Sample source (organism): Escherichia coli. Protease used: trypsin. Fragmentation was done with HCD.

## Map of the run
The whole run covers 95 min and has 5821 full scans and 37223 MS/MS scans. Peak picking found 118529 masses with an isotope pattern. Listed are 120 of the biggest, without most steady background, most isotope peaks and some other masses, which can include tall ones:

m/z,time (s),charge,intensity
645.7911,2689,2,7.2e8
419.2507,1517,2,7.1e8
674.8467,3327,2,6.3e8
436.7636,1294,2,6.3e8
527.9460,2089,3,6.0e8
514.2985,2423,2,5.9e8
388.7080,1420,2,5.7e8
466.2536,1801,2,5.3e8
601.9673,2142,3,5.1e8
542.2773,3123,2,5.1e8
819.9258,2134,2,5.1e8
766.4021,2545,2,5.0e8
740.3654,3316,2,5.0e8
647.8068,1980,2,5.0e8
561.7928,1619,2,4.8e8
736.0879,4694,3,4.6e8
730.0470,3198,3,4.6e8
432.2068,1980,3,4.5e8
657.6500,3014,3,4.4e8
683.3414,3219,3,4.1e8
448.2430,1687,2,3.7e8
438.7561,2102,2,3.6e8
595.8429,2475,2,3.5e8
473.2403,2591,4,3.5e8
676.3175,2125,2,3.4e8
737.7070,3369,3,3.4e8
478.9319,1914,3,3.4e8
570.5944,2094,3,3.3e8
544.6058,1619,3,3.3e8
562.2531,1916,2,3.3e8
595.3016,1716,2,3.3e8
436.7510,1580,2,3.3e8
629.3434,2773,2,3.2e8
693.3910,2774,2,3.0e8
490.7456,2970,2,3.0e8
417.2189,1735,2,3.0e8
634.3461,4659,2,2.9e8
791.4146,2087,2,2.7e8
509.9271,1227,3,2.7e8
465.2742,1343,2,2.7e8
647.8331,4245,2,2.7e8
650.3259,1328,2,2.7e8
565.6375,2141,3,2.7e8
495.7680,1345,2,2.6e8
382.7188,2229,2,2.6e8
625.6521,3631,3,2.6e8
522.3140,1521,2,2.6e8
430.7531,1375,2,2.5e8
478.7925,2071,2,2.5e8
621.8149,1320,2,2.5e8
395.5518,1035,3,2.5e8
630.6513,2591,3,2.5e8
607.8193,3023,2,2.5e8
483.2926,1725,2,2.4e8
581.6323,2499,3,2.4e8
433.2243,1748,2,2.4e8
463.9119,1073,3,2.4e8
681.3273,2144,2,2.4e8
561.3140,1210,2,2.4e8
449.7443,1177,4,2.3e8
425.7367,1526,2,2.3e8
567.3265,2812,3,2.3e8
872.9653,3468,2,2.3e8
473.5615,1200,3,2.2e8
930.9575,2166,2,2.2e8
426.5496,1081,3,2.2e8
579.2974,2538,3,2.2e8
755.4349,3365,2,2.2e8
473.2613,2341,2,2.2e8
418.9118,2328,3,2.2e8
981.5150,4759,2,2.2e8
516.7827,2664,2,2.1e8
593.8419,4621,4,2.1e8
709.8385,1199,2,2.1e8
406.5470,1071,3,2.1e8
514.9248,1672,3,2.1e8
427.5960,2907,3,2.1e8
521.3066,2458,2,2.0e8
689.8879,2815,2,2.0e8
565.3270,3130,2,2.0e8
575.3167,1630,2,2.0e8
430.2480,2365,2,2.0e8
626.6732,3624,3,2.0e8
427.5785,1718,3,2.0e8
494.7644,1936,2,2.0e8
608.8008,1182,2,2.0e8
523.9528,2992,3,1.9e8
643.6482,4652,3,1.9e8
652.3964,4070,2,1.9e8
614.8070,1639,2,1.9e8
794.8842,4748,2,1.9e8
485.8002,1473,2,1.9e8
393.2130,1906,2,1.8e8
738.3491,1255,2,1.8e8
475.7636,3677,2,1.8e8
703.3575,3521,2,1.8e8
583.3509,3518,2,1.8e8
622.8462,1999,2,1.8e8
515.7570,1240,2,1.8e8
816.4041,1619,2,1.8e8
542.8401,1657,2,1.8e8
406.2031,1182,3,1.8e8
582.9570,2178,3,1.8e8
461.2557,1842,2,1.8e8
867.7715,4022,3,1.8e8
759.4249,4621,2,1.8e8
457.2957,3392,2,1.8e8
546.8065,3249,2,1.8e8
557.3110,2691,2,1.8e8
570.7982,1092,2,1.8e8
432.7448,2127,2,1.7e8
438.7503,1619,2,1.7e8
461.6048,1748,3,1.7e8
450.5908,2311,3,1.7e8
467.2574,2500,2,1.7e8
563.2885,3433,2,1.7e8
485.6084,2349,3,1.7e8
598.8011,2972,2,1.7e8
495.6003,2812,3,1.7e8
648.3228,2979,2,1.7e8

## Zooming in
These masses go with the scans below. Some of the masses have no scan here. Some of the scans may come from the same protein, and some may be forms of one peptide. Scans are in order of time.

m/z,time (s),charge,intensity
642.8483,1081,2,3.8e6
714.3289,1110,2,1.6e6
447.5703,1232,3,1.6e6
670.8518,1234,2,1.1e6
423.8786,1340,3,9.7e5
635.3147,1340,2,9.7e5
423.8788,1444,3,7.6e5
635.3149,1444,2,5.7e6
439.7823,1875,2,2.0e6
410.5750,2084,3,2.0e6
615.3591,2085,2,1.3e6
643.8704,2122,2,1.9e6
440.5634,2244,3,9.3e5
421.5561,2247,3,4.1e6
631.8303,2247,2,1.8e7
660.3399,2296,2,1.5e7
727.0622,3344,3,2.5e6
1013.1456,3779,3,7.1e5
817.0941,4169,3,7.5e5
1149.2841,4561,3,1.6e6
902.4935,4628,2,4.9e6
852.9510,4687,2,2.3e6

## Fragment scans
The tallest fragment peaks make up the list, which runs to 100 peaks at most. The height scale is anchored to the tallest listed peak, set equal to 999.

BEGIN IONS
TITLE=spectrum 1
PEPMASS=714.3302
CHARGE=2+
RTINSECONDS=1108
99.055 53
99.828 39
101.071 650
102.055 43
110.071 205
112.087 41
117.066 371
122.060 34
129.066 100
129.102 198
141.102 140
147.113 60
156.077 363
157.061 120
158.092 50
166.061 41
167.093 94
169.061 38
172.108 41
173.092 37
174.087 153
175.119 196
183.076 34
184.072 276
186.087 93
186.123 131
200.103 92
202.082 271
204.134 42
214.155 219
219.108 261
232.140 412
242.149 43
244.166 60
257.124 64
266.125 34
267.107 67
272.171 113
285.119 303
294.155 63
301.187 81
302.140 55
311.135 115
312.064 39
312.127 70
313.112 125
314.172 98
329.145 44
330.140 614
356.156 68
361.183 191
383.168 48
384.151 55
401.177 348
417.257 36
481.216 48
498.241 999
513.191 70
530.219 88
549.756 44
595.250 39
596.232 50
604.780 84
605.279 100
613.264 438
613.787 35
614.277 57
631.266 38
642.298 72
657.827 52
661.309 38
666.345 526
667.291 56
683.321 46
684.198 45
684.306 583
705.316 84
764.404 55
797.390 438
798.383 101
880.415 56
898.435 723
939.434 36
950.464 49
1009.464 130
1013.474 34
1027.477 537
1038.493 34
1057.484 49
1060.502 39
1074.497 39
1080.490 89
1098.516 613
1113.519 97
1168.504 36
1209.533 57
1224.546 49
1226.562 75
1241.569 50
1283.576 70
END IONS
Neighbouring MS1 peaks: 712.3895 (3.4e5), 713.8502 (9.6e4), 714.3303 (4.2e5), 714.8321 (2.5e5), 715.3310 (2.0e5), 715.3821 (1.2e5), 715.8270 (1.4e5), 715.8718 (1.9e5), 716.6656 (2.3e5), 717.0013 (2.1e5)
Rank 1: [+57.0215]-SGQAETLADHEGR, fairly high
From: Chaperone protein HscA (hscA, P0A6Z2)
Annotation: 498.24: y4, 898.44: y8, 101.07: immonium Q, 330.14: b3, 1098.52: y10, 684.31: y6, 1027.48: y9, 797.39: y7, 613.26: y5, 232.14: y2, 117.07: a1, 401.18: b4, 184.07: b2-H2O, 202.08: b2, 110.07: immonium H, 175.12: y1, 361.18: y3, 174.09: a2, 1009.46: y9-H2O, 313.11: b3-NH3, 311.14: int. QAE-H2O, 605.28: y11-NH3(2+), 186.09: int. GQ, 200.10: int. QA, 530.22: b5, 705.32: precursor-H2O(2+), 604.78: y11-H2O(2+), 1226.56: y11, 642.30: y12(2+), 312.13: b3-H2O, 513.19: b5-NH3, 267.11: int. HE, 257.12: int. GQA, 880.42: y8-H2O, 384.15: b4-NH3, 158.09: y1-NH3, 481.22: y4-NH3, 383.17: b4-H2O, 549.76: y10(2+), 329.15: int. QAE, 102.06: immonium E, 172.11: int. QA-CO, 112.09: immonium R-NH3, 595.25: y5-H2O, 631.27: b6, 613.79: y11(2+)

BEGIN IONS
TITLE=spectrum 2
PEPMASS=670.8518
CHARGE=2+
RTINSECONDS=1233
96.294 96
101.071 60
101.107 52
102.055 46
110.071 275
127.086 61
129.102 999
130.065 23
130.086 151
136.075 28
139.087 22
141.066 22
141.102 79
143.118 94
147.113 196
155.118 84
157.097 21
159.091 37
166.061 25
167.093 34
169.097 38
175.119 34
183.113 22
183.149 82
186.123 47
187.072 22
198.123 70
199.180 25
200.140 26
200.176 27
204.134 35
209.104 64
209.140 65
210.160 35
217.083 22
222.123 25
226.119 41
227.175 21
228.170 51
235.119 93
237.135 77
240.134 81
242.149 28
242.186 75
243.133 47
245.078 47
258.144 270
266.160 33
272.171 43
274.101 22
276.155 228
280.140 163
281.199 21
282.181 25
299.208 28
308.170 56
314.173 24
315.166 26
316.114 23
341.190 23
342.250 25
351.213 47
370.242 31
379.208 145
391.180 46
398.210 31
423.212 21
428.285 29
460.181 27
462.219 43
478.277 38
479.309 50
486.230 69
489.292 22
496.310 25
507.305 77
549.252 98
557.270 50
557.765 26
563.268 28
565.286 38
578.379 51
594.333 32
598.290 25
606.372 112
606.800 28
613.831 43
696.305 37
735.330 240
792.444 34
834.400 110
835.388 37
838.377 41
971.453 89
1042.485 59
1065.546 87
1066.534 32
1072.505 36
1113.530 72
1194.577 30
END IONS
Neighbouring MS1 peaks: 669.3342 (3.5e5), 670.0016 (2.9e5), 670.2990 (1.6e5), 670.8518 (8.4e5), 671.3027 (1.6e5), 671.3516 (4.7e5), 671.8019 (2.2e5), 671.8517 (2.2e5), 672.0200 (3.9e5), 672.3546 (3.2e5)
Rank 1: KVAAHVWSADEK, high
From: Aldose 1-epimerase (galM, P0A9C3)
Annotation: 129.10: y1-H2O, 110.07: immonium H, 258.14: y2-H2O, 735.33: y6, 276.16: y2, 147.11: y1, 280.14: int. AAH, 130.09: y1-NH3, 379.21: int. VAAH, 606.37: b6, 834.40: y7, 549.25: y5, 971.45: y8, 1065.55: b10, 237.14: int. HV, 507.31: b5, 1113.53: y10, 486.23: y8(2+), 209.14: int. HV-CO, 209.10: int. AH, 1042.49: y9, 308.17: int. AHV, 101.11: a1, 578.38: a6, 228.17: b2, 557.27: y10(2+), 479.31: a5, 245.08: int. DE, 391.18: y3, 102.06: immonium E, 462.22: y4, 159.09: immonium W, 210.16: b2-H2O, 792.44: b7, 370.24: b4, 1194.58: b11, 606.80: y11(2+), 299.21: b3, 242.15: int. VAA, 460.18: int. WSAD, 200.18: a2, 282.18: b3-NH3, 342.25: a4, 598.29: y11-NH3(2+), 316.11: int. ADE, 217.08: int. DE-CO, 187.07: int. AD, 489.29: b5-H2O, 274.10: int. SAD, 281.20: b3-H2O, 423.21: int. HVW

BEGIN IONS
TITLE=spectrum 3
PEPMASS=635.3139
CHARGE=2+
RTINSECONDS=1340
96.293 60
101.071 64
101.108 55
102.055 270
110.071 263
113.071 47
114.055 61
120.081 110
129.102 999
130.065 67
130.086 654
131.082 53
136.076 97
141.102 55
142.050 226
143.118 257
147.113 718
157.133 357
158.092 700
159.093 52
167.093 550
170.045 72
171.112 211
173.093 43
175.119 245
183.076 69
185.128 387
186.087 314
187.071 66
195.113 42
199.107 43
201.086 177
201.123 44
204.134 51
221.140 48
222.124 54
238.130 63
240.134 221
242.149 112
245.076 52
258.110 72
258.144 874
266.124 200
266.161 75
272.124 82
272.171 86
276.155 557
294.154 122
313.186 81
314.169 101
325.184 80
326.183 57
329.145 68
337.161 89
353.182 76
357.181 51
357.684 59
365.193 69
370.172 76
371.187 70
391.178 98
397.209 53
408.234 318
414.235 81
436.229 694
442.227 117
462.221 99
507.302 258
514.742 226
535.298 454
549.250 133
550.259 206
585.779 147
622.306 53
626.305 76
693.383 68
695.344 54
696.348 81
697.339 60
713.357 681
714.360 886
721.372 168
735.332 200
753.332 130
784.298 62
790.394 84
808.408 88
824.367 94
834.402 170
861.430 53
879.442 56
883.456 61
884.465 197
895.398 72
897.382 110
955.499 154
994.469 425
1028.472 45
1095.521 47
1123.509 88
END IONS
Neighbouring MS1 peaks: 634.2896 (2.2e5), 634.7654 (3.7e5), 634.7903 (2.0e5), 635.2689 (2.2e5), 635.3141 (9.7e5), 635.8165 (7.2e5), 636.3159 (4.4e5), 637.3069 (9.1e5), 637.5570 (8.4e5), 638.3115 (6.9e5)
Relative to scan 2, this peptide measures about 71.08 Da lighter. The peaks in common include that scan's y1, y2, y3, y4, y5, y6 and y7. Moved by the same mass: that scan's b5 to 436.23 (b4 here), b6 to 535.30 (b5 here), b7 to 721.37 (b6 here), b10 to 994.47 (b9 here), b11 to 1123.51 (b10 here).
Rank 1: VAAH[+57.0215]VWSADEK, fairly high
From: Aldose 1-epimerase (galM, P0A9C3)
Annotation: 129.10: y1-H2O, 258.14: y2-H2O, 147.11: y1, 436.23: b4, 130.09: y1-NH3, 276.16: y2, 535.30: b5, 994.47: b9, 408.23: a4, 102.06: immonium E, 110.07: immonium H, 507.30: a5, 143.12: a2, 514.74: y8(2+), 171.11: b2, 550.26: y9(2+), 266.12: y5-H2O(2+), 735.33: y6, 834.40: y7, 721.37: b6, 585.78: y10(2+), 549.25: y5, 294.15: int. H[+57.0215]V, 242.15: b3, 462.22: y4, 391.18: y3, 337.16: int. AAH[+57.0215], 1123.51: b10, 808.41: b7, 790.39: b7-H2O, 626.31: precursor-H2O(2+), 266.16: int. H[+57.0215]V-CO, 365.19: int. AH[+57.0215]V, 693.38: a6, 187.07: int. AD, 879.44: b8, 101.11: immonium K, 861.43: b8-H2O, 159.09: immonium W, 245.08: int. DE, 1095.52: a10, 1028.47: y8

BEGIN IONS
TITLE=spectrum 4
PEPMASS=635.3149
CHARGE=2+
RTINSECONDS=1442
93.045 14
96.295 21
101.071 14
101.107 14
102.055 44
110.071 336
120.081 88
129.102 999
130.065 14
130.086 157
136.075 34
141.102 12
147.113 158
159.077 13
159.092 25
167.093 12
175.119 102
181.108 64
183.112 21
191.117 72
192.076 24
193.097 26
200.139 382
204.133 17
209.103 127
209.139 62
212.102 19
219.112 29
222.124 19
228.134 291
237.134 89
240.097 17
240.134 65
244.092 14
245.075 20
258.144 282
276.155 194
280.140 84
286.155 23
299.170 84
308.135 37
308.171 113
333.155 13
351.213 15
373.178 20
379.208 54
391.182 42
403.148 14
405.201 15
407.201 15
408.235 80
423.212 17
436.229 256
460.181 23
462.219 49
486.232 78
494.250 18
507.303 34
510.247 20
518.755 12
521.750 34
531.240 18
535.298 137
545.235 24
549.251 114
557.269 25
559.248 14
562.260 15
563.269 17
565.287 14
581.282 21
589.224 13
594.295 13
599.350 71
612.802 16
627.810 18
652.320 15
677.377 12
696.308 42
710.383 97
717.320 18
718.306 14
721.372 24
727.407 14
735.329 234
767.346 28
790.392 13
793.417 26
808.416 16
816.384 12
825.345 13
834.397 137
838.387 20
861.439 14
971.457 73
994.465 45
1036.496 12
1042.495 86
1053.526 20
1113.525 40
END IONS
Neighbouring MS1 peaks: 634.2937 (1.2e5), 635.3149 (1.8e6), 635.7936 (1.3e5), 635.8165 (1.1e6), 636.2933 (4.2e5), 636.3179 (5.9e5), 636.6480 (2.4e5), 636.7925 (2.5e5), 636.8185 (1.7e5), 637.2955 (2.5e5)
Same precursor as scan 3, but 2 min later. A modification may sit on another residue here, which would move the fragments between the two sites. Recurring here: scan 3's b9, y1, y2, y3, y4, y5, y6 and y7.
Rank 1: [+57.0215]-VAAHVWSADEK, fairly high
From: Aldose 1-epimerase (galM, P0A9C3)
Annotation: 129.10: a1, 200.14: a2, 110.07: immonium H, 228.13: b2, 258.14: y2-H2O, 436.23: b4, 735.33: y6, 276.16: y2, 147.11: y1, 130.09: y1-NH3, 834.40: y7, 535.30: b5, 209.10: int. AH, 549.25: y5, 308.17: int. AHV, 237.13: int. HV, 1042.50: y9, 299.17: b3, 280.14: int. AAH, 408.24: a4, 486.23: y8(2+), 971.46: y8, 181.11: int. AH-CO, 209.14: int. HV-CO, 379.21: int. AAHV, 462.22: y4, 994.47: b9, 102.06: immonium E, 391.18: y3, 1113.53: y10, 507.30: a5, 521.75: y9(2+), 557.27: y10(2+), 159.09: immonium W, 721.37: b6, 460.18: int. WSAD, 286.16: int. VW, 510.25: int. HVWS, 245.08: int. DE, 717.32: y6-H2O, 494.25: int. AHVW, 531.24: y5-H2O, 423.21: int. HVW, 808.42: b7, 562.26: b10(2+), 718.31: y6-NH3, 101.11: immonium K, 861.44: b8-H2O, 403.15: int. SADE, 790.39: b7-H2O, 159.08: int. SA, 816.38: y7-H2O

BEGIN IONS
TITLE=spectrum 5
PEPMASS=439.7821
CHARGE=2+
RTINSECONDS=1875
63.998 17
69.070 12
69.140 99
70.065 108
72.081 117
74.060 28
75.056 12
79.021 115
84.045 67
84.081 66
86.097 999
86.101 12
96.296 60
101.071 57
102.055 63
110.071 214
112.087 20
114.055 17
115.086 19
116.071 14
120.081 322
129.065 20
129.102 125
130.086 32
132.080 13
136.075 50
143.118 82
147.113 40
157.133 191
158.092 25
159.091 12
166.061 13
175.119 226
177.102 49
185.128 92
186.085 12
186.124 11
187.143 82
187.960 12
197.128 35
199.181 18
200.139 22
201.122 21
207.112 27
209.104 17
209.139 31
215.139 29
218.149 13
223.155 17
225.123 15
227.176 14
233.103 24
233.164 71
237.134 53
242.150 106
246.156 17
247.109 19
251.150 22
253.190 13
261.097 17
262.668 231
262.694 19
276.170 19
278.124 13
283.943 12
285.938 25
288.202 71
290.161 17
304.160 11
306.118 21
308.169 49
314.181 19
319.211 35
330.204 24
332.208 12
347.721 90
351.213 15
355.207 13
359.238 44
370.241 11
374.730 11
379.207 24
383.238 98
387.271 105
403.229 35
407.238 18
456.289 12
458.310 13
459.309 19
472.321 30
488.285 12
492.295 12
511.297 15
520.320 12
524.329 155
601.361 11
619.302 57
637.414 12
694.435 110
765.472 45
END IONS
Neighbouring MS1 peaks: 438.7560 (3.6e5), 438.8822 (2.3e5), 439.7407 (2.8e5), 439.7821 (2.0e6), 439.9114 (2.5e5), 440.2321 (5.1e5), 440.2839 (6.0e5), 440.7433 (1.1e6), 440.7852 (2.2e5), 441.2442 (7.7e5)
Rank 1: LAGLHVLR, high
From: Chaperone protein HscA (hscA, P0A6Z2)
Annotation: 86.10: immonium L/I, 262.67: y4(2+), 175.12: y1, 110.07: immonium H, 157.13: a2, 524.33: y4, 72.08: immonium V, 694.44: y6, 242.15: b3, 387.27: y3, 383.24: y7(2+), 185.13: b2, 347.72: y6(2+), 288.20: y2, 101.07: int. AG-CO, 237.13: int. HV, 308.17: int. GLH, 765.47: y7, 319.21: y5(2+), 209.14: int. HV-CO, 158.09: y1-NH3, 379.21: int. AGLH, 251.15: int. LH, 129.07: int. AG, 112.09: immonium R-NH3, 407.24: int. GLHV, 223.16: int. LH-CO, 492.30: b5, 637.41: y5, 370.24: y3-NH3, 374.73: y7-NH3(2+)

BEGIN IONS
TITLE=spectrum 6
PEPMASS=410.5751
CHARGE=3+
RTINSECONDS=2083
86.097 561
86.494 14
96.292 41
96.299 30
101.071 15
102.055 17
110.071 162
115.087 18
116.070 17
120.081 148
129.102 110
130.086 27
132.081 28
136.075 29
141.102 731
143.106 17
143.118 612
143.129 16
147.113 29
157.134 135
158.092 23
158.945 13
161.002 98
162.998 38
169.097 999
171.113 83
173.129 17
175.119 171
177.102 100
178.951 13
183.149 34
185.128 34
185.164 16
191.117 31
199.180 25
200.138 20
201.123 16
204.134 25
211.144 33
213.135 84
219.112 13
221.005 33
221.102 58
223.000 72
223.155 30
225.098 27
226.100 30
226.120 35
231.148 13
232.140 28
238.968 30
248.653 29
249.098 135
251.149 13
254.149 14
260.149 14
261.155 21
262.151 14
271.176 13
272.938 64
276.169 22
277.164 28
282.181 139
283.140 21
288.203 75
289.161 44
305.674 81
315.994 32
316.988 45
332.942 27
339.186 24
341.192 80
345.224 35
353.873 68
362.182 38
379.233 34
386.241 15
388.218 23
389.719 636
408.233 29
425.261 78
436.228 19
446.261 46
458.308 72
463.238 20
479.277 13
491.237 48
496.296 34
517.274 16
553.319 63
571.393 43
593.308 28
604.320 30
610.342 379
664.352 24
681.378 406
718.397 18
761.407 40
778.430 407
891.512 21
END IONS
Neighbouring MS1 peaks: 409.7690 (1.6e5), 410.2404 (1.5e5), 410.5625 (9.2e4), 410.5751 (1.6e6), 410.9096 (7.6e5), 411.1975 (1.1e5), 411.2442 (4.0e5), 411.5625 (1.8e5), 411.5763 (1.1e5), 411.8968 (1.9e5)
Rank 1: GIPALPAGGAHIR, high
From: Chaperone protein HscA (hscA, P0A6Z2)
Annotation: 169.10: int. PA, 141.10: int. PA-CO, 389.72: y8(2+), 143.12: a2, 86.10: immonium L/I, 778.43: y8, 681.38: y7, 610.34: y6, 175.12: y1, 110.07: immonium H, 282.18: int. IPA, 157.13: int. AL-CO, 213.14: y3(2+), 171.11: b2, 305.67: y6(2+), 341.19: y7(2+), 425.26: y3, 288.20: y2, 353.87: y11(3+), 553.32: y5, 491.24: int. PAGGAH, 446.26: y9(2+), 761.41: y8-NH3, 226.12: int. PAG, 183.15: int. IP-CO, 185.13: int. AL, 496.30: y4, 379.23: int. PALP, 211.14: int. IP, 223.16: int. HI-CO, 248.65: y4(2+), 408.23: y3-NH3, 593.31: y6-NH3, 277.16: y5(2+), 664.35: y7-NH3, 158.09: y1-NH3, 891.51: y9, 283.14: int. PAGG, 251.15: int. HI, 271.18: y2-NH3

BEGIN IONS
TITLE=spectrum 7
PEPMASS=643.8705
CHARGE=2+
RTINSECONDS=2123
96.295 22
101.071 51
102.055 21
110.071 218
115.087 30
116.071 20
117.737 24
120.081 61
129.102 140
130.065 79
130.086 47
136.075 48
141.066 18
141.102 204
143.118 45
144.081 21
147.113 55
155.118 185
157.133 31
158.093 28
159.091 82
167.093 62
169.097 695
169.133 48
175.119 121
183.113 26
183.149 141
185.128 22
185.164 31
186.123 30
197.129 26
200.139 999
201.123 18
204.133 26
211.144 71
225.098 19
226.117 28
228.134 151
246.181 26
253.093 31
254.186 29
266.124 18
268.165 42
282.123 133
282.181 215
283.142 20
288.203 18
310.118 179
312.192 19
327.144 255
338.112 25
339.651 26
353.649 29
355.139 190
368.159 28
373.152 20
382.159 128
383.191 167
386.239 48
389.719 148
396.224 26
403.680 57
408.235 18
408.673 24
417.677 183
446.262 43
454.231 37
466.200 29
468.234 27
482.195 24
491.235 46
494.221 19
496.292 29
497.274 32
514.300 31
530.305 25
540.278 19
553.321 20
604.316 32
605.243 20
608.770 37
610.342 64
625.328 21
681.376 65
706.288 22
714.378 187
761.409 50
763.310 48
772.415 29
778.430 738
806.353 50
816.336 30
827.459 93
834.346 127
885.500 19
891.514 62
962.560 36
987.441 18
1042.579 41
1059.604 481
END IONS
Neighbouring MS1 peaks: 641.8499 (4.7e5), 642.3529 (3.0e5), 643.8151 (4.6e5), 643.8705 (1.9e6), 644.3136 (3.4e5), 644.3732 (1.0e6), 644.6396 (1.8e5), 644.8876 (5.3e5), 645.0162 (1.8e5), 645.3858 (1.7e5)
Relative to scan 6, the neutral mass is about 57.02 Da heavier. The peaks in common include that scan's y2, y5, y6, y7, y8, y8(2+), y9 and y9(2+). Moved by the same mass: that scan's b2 to 228.13.
Rank 1: [+57.0215]-GIPALPAGGAHIR, medium
From: Chaperone protein HscA (hscA, P0A6Z2), if the peptide is right
Annotation: 200.14: a2, 778.43: y8, 1059.60: y11, 110.07: immonium H, 282.18: int. IPA, 228.13: b2, 389.72: y8(2+), 175.12: y1, 681.38: y7, 610.34: y6, 891.51: y9, 761.41: y8-NH3, 491.24: int. PAGGAH, 446.26: y9(2+), 1042.58: y11-NH3, 962.56: y10, 158.09: y1-NH3, 226.12: int. PAG, 396.22: b4, 530.31: y11(2+), 283.14: int. PAGG, 553.32: y5, 266.12: int. GAH, 288.20: y2, 408.24: y3-NH3

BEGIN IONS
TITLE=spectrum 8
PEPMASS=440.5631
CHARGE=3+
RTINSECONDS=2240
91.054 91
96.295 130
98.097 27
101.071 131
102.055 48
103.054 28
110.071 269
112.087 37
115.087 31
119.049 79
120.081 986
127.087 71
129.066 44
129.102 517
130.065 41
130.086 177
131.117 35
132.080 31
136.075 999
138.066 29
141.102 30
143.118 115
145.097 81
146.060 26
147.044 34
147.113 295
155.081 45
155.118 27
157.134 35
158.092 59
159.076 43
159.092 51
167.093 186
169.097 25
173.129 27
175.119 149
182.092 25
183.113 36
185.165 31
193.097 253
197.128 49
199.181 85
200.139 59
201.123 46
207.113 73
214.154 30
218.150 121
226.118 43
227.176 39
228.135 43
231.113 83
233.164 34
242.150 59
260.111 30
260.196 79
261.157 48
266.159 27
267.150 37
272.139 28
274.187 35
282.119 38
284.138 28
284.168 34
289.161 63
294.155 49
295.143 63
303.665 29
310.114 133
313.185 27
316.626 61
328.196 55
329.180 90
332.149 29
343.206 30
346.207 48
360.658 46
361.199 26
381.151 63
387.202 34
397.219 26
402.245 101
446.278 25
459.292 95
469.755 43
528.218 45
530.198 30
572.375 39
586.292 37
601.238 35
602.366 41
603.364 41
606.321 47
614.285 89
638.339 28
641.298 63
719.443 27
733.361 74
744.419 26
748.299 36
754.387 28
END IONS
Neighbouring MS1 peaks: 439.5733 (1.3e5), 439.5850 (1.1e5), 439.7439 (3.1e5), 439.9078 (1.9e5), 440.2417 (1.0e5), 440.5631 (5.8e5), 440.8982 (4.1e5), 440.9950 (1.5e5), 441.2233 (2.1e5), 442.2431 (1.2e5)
Rank 1: [+57.0215]-GYDHAFLLQAK, low; else GYDH[+57.0215]AFLLQAK, very low
Positional isomers that this scan does not fully resolve.
From: Aldose 1-epimerase (galM, P0A9C3), if the peptide is right
Annotation, taking the likeliest candidate: 136.08: immonium Y, 120.08: immonium F, 129.10: y1-H2O, 147.11: y1, 110.07: immonium H, 130.09: y1-NH3, 101.07: immonium Q, 218.15: y2, 459.29: y4, 329.18: y3-NH3, 200.14: y2-H2O, 328.20: y3-H2O, 346.21: y3, 201.12: y2-NH3, 572.38: y5, 748.30: b6, 601.24: b5, 530.20: b4, 719.44: y6, 313.19: int. LQA

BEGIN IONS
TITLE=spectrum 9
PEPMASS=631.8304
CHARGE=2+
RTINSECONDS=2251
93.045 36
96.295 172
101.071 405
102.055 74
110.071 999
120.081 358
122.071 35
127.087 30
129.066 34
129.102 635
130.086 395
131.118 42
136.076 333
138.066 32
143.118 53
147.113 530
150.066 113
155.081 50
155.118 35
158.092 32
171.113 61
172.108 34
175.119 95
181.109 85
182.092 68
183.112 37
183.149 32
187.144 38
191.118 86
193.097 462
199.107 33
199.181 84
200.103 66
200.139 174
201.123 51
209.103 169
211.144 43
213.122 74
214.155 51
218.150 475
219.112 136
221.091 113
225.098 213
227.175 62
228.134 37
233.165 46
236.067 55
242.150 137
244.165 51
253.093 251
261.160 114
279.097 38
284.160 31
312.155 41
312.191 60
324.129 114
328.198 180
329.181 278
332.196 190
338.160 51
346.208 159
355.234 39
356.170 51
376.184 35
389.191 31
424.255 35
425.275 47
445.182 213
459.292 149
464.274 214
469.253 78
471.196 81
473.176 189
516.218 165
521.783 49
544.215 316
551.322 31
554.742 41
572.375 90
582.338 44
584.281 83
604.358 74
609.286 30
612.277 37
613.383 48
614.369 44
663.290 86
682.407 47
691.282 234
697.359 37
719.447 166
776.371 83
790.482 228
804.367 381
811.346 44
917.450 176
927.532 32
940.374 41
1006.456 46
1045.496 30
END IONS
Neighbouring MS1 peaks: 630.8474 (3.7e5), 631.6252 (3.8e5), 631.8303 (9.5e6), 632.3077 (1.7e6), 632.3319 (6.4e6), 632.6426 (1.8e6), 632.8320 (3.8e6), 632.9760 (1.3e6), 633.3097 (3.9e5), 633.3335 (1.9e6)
Rank 1: GYDHAFLLQAK, high
From: Aldose 1-epimerase (galM, P0A9C3)
Annotation: 110.07: immonium H, 129.10: y1-H2O, 147.11: y1, 218.15: y2, 193.10: a2, 101.07: immonium Q, 130.09: y1-NH3, 804.37: b7, 120.08: immonium F, 136.08: immonium Y, 544.22: b5, 329.18: y3-NH3, 253.09: int. DH, 691.28: b6, 790.48: y7, 464.27: y8(2+), 225.10: int. DH-CO, 445.18: a4, 332.20: int. AFL, 473.18: b4, 328.20: y3-H2O, 917.45: b8, 200.14: y2-H2O, 209.10: int. HA, 719.45: y6, 516.22: a5, 346.21: y3, 459.29: y4, 242.15: int. LQ, 219.11: int. AF, 261.16: int. FL, 324.13: int. DHA, 221.09: b2, 572.38: y5, 663.29: a6, 191.12: int. AF-CO, 181.11: int. HA-CO, 199.18: int. LL-CO, 776.37: a7, 471.20: int. DHAF, 469.25: int. HAFL, 200.10: int. QA, 227.18: int. LL, 356.17: int. HAF, 201.12: y2-NH3, 214.16: int. LQ-CO, 521.78: y9(2+), 233.17: int. FL-CO, 355.23: int. LLQ, 279.10: int. YD, 172.11: int. QA-CO, 927.53: y8

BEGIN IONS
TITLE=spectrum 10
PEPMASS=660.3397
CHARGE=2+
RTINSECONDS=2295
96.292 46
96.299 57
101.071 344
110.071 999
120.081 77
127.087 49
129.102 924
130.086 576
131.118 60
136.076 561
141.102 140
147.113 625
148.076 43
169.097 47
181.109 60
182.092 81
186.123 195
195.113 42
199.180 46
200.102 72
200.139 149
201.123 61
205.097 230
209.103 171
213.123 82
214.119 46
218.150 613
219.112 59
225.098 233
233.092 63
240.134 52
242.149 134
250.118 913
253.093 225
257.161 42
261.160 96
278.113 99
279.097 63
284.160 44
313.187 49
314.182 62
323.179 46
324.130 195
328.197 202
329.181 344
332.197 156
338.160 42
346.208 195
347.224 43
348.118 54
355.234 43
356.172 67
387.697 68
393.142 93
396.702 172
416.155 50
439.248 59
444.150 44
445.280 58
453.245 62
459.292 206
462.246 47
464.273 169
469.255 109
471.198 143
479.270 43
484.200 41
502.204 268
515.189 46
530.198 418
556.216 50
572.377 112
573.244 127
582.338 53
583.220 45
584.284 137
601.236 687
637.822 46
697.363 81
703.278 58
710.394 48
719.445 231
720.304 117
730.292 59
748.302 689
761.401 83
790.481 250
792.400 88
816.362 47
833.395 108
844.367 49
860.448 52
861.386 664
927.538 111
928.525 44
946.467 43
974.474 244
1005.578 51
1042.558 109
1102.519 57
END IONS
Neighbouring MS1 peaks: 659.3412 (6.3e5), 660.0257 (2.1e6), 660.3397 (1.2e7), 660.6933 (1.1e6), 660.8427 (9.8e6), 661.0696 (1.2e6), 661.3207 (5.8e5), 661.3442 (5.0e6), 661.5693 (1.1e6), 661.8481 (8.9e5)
Against scan 9, this peptide measures about 57.02 Da heavier. The peaks in common include that scan's y2, y3, y4, y5, y6, y7, y8 and y8(2+). Shifted by that mass: scan 9's b2 to 278.11, b4 to 530.20, b5 to 601.24, b6 to 748.30, b7 to 861.39.
Rank 1: [+57.0215]-GYDHAFLLQAK, medium
From: Aldose 1-epimerase (galM, P0A9C3), if the peptide is right
Annotation: 110.07: immonium H, 129.10: y1-H2O, 250.12: a2, 748.30: b6, 601.24: b5, 861.39: b7, 147.11: y1, 218.15: y2, 130.09: y1-NH3, 136.08: immonium Y, 530.20: b4, 101.07: immonium Q, 329.18: y3-NH3, 502.20: a4, 790.48: y7, 974.47: b8, 225.10: int. DH-CO, 719.45: y6, 253.09: int. DH, 459.29: y4, 328.20: y3-H2O, 346.21: y3, 324.13: int. DHA, 209.10: int. HA, 464.27: y8(2+), 332.20: int. AFL, 200.14: y2-H2O, 471.20: int. DHAF, 242.15: int. LQ, 573.24: a5, 720.30: a6, 572.38: y5, 927.54: y8, 469.26: int. HAFL, 1042.56: y9, 833.40: a7, 278.11: b2, 261.16: int. FL, 393.14: b3, 120.08: immonium F, 200.10: int. QA, 356.17: int. HAF, 279.10: int. YD, 201.12: y2-NH3, 181.11: int. HA-CO, 730.29: b6-H2O, 219.11: int. AF, 445.28: int. AFLL, 416.16: int. YDH, 313.19: int. LQA, 583.22: b5-H2O, 355.23: int. LLQ

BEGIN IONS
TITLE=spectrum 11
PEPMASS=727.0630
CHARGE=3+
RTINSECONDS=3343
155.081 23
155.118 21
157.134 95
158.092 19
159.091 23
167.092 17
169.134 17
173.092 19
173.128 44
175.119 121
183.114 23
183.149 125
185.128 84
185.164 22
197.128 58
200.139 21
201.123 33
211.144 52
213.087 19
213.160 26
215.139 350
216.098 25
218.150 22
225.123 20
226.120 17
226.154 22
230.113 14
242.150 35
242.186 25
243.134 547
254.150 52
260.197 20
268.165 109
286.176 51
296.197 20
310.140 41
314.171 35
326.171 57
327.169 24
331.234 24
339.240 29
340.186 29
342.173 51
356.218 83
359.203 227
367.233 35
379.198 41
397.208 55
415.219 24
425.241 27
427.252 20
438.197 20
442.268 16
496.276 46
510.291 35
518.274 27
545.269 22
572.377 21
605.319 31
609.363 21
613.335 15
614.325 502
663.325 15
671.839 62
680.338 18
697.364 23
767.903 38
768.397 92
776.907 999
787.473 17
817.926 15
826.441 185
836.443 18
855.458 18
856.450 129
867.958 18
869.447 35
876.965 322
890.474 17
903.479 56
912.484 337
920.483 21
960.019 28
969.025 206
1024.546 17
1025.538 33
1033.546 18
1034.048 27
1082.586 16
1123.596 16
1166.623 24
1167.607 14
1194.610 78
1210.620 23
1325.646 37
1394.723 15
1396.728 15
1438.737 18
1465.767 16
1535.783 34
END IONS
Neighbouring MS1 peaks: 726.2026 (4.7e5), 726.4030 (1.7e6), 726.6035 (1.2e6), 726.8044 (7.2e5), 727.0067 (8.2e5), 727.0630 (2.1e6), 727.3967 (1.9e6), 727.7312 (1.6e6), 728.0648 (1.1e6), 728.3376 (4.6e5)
Rank 1: LEIATVPLDSGARPTLGEPSR, high
From: Uncharacterized lipoprotein YeaY (yeaY, P0AA91)
Annotation: 776.91: y15(2+), 243.13: b2, 614.33: y12(2+), 215.14: a2, 912.48: y18(2+), 876.97: y17(2+), 359.20: y3, 969.03: y19(2+), 826.44: y16(2+), 856.45: y8, 183.15: int. PL-CO, 175.12: y1, 268.17: int. IAT-H2O, 157.13: int. IA-CO, 768.40: y15-NH3(2+), 185.13: int. IA, 356.22: b3, 671.84: y13(2+), 197.13: int. VP, 326.17: int. PLD, 903.48: y18-H2O(2+), 397.21: int. LGEP, 211.14: int. PL, 342.17: y3-NH3, 286.18: int. IAT, 173.13: int. TV-CO, 767.90: y15-H2O(2+), 1325.65: y13-NH3, 314.17: int. EIA, 510.29: b5-H2O, 1535.78: y15-NH3, 201.12: int. TV, 605.32: y12-H2O(2+), 960.02: y19-H2O(2+), 425.24: int. VPLD, 1034.05: y20(2+) iso1, 216.10: int. SGA, 415.22: int. EIAT, 1210.62: y12-NH3, 183.11: int. TV-H2O, 155.08: int. AT-H2O, 545.27: y5, 609.36: b6-H2O, 427.25: b4, 225.12: b2-H2O, 173.09: int. AT, 158.09: y1-NH3, 1033.55: y20(2+), 1438.74: y14-NH3, 867.96: y17-H2O(2+), 169.13: int. VP-CO, 1024.55: y20-H2O(2+), 817.93: y16-NH3(2+), 663.33: y13-NH3(2+)

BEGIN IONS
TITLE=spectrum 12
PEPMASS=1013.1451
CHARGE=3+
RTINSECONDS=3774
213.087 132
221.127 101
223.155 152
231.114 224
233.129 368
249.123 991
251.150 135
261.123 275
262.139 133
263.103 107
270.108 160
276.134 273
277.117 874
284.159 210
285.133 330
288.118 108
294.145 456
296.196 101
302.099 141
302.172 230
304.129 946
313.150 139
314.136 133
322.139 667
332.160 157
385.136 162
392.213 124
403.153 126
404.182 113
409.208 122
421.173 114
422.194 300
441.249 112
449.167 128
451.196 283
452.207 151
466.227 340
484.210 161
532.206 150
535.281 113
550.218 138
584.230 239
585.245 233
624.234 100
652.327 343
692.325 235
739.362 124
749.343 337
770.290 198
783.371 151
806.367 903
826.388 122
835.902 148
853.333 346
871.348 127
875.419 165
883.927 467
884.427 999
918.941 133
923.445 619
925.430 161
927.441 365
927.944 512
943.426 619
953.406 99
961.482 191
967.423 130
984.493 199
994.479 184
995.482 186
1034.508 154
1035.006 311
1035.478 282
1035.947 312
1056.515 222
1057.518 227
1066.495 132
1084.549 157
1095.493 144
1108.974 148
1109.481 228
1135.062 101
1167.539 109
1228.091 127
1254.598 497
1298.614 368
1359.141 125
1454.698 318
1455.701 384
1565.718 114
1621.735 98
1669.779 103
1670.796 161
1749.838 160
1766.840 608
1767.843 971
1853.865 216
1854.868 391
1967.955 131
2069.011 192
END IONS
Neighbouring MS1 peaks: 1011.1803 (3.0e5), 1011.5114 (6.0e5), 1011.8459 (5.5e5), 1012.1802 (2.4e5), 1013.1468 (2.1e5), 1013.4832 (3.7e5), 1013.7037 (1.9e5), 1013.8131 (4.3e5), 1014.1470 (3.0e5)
Rank 1: [+57.0215]-YTFDGETVTLSPSQGVNQLHGGPEGFDK, medium
From: Aldose 1-epimerase (galM, P0A9C3), if the peptide is right
Annotation: 1767.84: y17 iso1, 304.13: b2-H2O, 806.37: y8, 322.14: b2, 943.43: y9, 1766.84: y17, 927.94: y18(2+) iso1, 883.93: y17(2+), 294.15: a2, 1854.87: b17 iso1, 1455.70: y14 iso1, 1298.61: y12, 927.44: y18(2+), 853.33: b7-H2O, 466.23: y4, 749.34: y7, 1454.70: y14, 1035.01: y20(2+) iso1, 451.20: b3-H2O, 584.23: b4, 692.33: y6, 302.17: int. TVT, 1057.52: y10 iso1, 1056.52: y10, 1853.87: b17, 284.16: int. TVT-H2O, 770.29: b6, 875.42: y17-NH3(2+), 925.43: y9-H2O, 1670.80: y16 iso1, 270.11: int. GET-H2O, 1749.84: y17-NH3, 1034.51: y20(2+), 783.37: y15-NH3(2+), 302.10: int. DGE, 313.15: int. PSQ, 262.14: y2, 918.94: y18-NH3(2+), 449.17: int. FDGE, 871.35: b7, 409.21: y3, 826.39: y16-H2O(2+), 1565.72: b14-H2O, 421.17: int. TFDG, 1167.54: y11-NH3, 288.12: int. GET, 1669.78: y16

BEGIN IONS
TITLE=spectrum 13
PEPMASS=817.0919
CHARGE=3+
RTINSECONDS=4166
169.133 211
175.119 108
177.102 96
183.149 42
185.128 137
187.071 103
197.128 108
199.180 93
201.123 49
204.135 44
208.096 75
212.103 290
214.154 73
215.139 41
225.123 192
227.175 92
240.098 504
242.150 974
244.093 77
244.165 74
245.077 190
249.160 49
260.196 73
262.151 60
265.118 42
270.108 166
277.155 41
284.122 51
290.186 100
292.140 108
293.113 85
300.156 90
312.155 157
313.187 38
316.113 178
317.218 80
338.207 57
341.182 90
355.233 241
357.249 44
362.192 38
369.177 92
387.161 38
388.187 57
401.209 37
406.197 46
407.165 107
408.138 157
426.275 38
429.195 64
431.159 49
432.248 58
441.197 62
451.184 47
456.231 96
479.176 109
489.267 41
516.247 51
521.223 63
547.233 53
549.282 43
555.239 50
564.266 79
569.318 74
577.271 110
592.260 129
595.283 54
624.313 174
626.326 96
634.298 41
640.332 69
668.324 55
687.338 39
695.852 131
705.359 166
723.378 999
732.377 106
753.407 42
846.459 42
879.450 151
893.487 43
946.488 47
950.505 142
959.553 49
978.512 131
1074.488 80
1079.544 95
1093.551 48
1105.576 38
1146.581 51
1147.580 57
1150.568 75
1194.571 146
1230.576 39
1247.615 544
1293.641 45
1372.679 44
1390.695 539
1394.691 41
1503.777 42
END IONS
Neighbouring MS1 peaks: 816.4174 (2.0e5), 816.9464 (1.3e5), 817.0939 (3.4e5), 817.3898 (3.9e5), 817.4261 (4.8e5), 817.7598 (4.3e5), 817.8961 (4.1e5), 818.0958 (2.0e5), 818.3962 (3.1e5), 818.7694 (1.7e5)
Rank 1: LQILADEYLPVDEGGIPH[+57.0215]DGLK, low; else LQILADEYLPVDEGGIPHD[+57.0215]GLK, very low
Positional isomers that this scan does not fully resolve.
From: Aldose 1-epimerase (galM, P0A9C3), if the peptide is right
Annotation, taking the likeliest candidate: 723.38: y6, 242.15: b2, 1390.70: y13, 355.23: b3, 225.12: b2-NH3, 316.11: int. ADE, 312.16: int. PVD, 408.14: int. DEY, 1194.57: y11, 950.51: y9, 695.85: y13(2+), 577.27: int. PH[+57.0215]DGL, 479.18: int. ADEY, 407.17: int. PH[+57.0215]D, 626.33: y5, 1079.54: y10, 300.16: int. LAD, 317.22: y3, 244.09: int. EGG, 260.20: y2, 214.15: a2, 429.20: int. LADE, 521.22: int. DEYL, 441.20: int. PVDE, 432.25: y4, 338.21: b3-NH3, 388.19: int. EYL-H2O, 555.24: int. PVDEGG, 946.49: b8, 406.20: int. EYL, 1293.64: y12, 1372.68: y13-H2O, 893.49: y8, 1503.78: y14, 687.34: y13-NH3(2+), 362.19: y6(2+)

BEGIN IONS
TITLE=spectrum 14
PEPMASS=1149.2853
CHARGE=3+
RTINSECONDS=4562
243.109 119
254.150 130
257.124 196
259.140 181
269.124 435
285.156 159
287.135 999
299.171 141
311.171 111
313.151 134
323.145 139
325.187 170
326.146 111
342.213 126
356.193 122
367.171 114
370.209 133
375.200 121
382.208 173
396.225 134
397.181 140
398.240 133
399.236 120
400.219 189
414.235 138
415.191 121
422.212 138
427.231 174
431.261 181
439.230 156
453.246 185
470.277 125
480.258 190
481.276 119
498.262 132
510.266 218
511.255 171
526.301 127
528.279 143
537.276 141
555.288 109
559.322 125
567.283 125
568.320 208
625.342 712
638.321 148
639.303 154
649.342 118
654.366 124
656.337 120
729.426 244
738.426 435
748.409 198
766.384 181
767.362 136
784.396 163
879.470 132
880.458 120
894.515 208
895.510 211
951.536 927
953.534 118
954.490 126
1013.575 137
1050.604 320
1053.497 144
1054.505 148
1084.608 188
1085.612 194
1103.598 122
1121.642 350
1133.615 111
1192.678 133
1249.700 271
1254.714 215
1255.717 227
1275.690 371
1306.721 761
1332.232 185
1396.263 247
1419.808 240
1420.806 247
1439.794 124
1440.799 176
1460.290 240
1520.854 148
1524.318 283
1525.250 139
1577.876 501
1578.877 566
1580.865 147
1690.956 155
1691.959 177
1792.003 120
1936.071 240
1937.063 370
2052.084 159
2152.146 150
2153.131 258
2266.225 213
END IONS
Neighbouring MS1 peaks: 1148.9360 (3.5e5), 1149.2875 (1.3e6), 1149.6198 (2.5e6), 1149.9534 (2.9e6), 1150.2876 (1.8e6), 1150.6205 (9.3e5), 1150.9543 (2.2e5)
Rank 1: NTAIGAGAGALGGAVLTDGSTLGTLGGAAVGGVIGHQVGK, high
From: Osmotically-inducible lipoprotein B (osmB, P0ADA9)
Annotation: 287.14: b3, 951.54: y10, 1306.72: y15, 625.34: y6, 1578.88: y18 iso1, 1577.88: y18, 738.43: y7, 269.12: b3-H2O, 1937.06: y22 iso1, 1121.64: y12, 1050.60: y11, 1249.70: y14, 2153.13: y24 iso1, 1420.81: y16 iso1, 1419.81: y16, 1936.07: y22, 510.27: b6-H2O, 568.32: y5, 894.52: y9, 257.12: int. GAGA, 400.22: b4, 259.14: a3, 766.38: b10-H2O, 431.26: y4, 1691.96: y19 iso1, 382.21: b4-H2O, 511.26: b6-NH3, 784.40: b10, 285.16: int. QVG, 439.23: b5-H2O, 1690.96: y19, 639.30: b8-NH3, 2152.15: y24, 1520.85: y17, 638.32: b8-H2O, 528.28: b6, 299.17: int. IGAG, 323.15: int. GHQ, 414.24: y4-NH3, 422.21: int. GHQV, 767.36: b10-NH3, 1192.68: y13, 879.47: b11-H2O, 567.28: b7-H2O, 880.46: b11-NH3, 656.34: b8, 1792.00: y20

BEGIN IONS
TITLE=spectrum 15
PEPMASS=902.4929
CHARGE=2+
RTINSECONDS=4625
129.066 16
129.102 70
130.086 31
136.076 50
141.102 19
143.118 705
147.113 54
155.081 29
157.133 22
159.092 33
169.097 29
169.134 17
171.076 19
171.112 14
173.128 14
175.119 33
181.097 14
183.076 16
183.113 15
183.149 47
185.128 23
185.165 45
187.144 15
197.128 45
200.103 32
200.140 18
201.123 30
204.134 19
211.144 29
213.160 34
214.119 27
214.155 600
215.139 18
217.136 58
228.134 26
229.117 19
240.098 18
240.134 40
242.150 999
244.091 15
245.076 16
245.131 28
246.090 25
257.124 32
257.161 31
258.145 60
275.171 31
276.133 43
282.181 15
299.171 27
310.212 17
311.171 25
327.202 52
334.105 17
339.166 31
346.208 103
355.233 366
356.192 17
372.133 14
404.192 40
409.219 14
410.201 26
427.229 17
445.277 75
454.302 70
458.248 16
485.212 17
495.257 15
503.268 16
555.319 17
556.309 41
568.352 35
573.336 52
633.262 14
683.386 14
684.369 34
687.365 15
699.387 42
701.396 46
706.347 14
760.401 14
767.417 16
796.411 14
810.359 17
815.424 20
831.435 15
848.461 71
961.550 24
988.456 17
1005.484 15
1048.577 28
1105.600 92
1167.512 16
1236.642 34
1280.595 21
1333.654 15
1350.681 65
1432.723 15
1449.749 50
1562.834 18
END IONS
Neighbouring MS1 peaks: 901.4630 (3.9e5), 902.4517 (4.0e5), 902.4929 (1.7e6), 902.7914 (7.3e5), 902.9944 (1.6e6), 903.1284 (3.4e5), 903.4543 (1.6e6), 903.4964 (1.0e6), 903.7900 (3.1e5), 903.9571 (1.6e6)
Rank 1: [+57.0215]-IAIVNMGSLFQQVAQK, fairly high
From: Chaperone protein Skp (skp, P0AEU9)
Annotation: 242.15: b2, 143.12: a1, 214.16: a2, 355.23: b3, 346.21: y3, 1105.60: y10, 445.28: y4, 848.46: y7, 454.30: b4, 129.10: y1-H2O, 1350.68: y12, 258.15: y2-NH3, 147.11: y1, 327.20: int. IVN, 573.34: y5, 1449.75: y13, 701.40: y6, 185.17: int. IV-CO, 276.13: int. FQ, 699.39: b6, 556.31: y5-NH3, 404.19: int. FQQ, 684.37: y6-NH3, 213.16: int. IV, 1236.64: y11, 257.12: int. QQ, 200.10: int. AQ, 275.17: y2, 130.09: y1-NH3, 257.16: y2-H2O, 201.12: int. SL, 1048.58: y9, 299.17: int. QVA, 214.12: int. VN, 228.13: int. QV, 246.09: int. NM, 961.55: y8, 185.13: int. AI, 157.13: int. AI-CO, 1562.83: y14, 200.14: int. QV-CO, 427.23: int. QQVA, 356.19: int. QQV, 831.44: y7-NH3, 1432.72: y13-NH3, 183.11: int. SL-H2O, 1333.65: y12-NH3, 173.13: int. SL-CO, 171.11: b1

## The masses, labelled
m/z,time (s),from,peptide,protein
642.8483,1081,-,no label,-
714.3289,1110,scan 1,[+57.0215]-SGQAETLADHEGR,hscA
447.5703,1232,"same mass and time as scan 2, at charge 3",KVAAHVWSADEK,galM
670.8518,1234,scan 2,KVAAHVWSADEK,galM
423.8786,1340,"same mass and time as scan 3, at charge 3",VAAH[+57.0215]VWSADEK,galM
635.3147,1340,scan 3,VAAH[+57.0215]VWSADEK,galM
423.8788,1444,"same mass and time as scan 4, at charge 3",[+57.0215]-VAAHVWSADEK,galM
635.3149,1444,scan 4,[+57.0215]-VAAHVWSADEK,galM
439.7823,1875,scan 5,LAGLHVLR,hscA
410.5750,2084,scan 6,GIPALPAGGAHIR,hscA
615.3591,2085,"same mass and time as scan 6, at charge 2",GIPALPAGGAHIR,hscA
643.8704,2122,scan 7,[+57.0215]-GIPALPAGGAHIR (uncertain),"hscA, if the peptide is right"
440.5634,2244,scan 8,[+57.0215]-GYDHAFLLQAK (uncertain),"galM, if the peptide is right"
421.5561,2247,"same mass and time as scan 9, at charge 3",GYDHAFLLQAK,galM
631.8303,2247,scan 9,GYDHAFLLQAK,galM
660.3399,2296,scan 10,[+57.0215]-GYDHAFLLQAK (uncertain),"galM, if the peptide is right"
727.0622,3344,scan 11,LEIATVPLDSGARPTLGEPSR,yeaY
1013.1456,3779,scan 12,[+57.0215]-YTFDGETVTLSPSQGVNQLHGGPEGFDK (uncertain),"galM, if the peptide is right"
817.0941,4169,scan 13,LQILADEYLPVDEGGIPH[+57.0215]DGLK (uncertain),"galM, if the peptide is right"
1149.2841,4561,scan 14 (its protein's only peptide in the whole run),NTAIGAGAGALGGAVLTDGSTLGTLGGAAVGGVIGHQVGK,osmB (rests on one peptide)
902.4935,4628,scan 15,[+57.0215]-IAIVNMGSLFQQVAQK,skp
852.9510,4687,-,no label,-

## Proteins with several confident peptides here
- Scans 1, 5 and 6: 3 peptides of Chaperone protein HscA (hscA, P0A6Z2). These scans cover residues 38-50, 174-181 and 458-470 of its 616 residues. Scan 7 may belong here too.
- Scans 2, 3, 4 and 9: 3 peptides of Aldose 1-epimerase (galM, P0A9C3). These scans cover residues 243-253 and 258-269 of its 346 residues. Scans 8, 10, 12 and 13 may belong here too.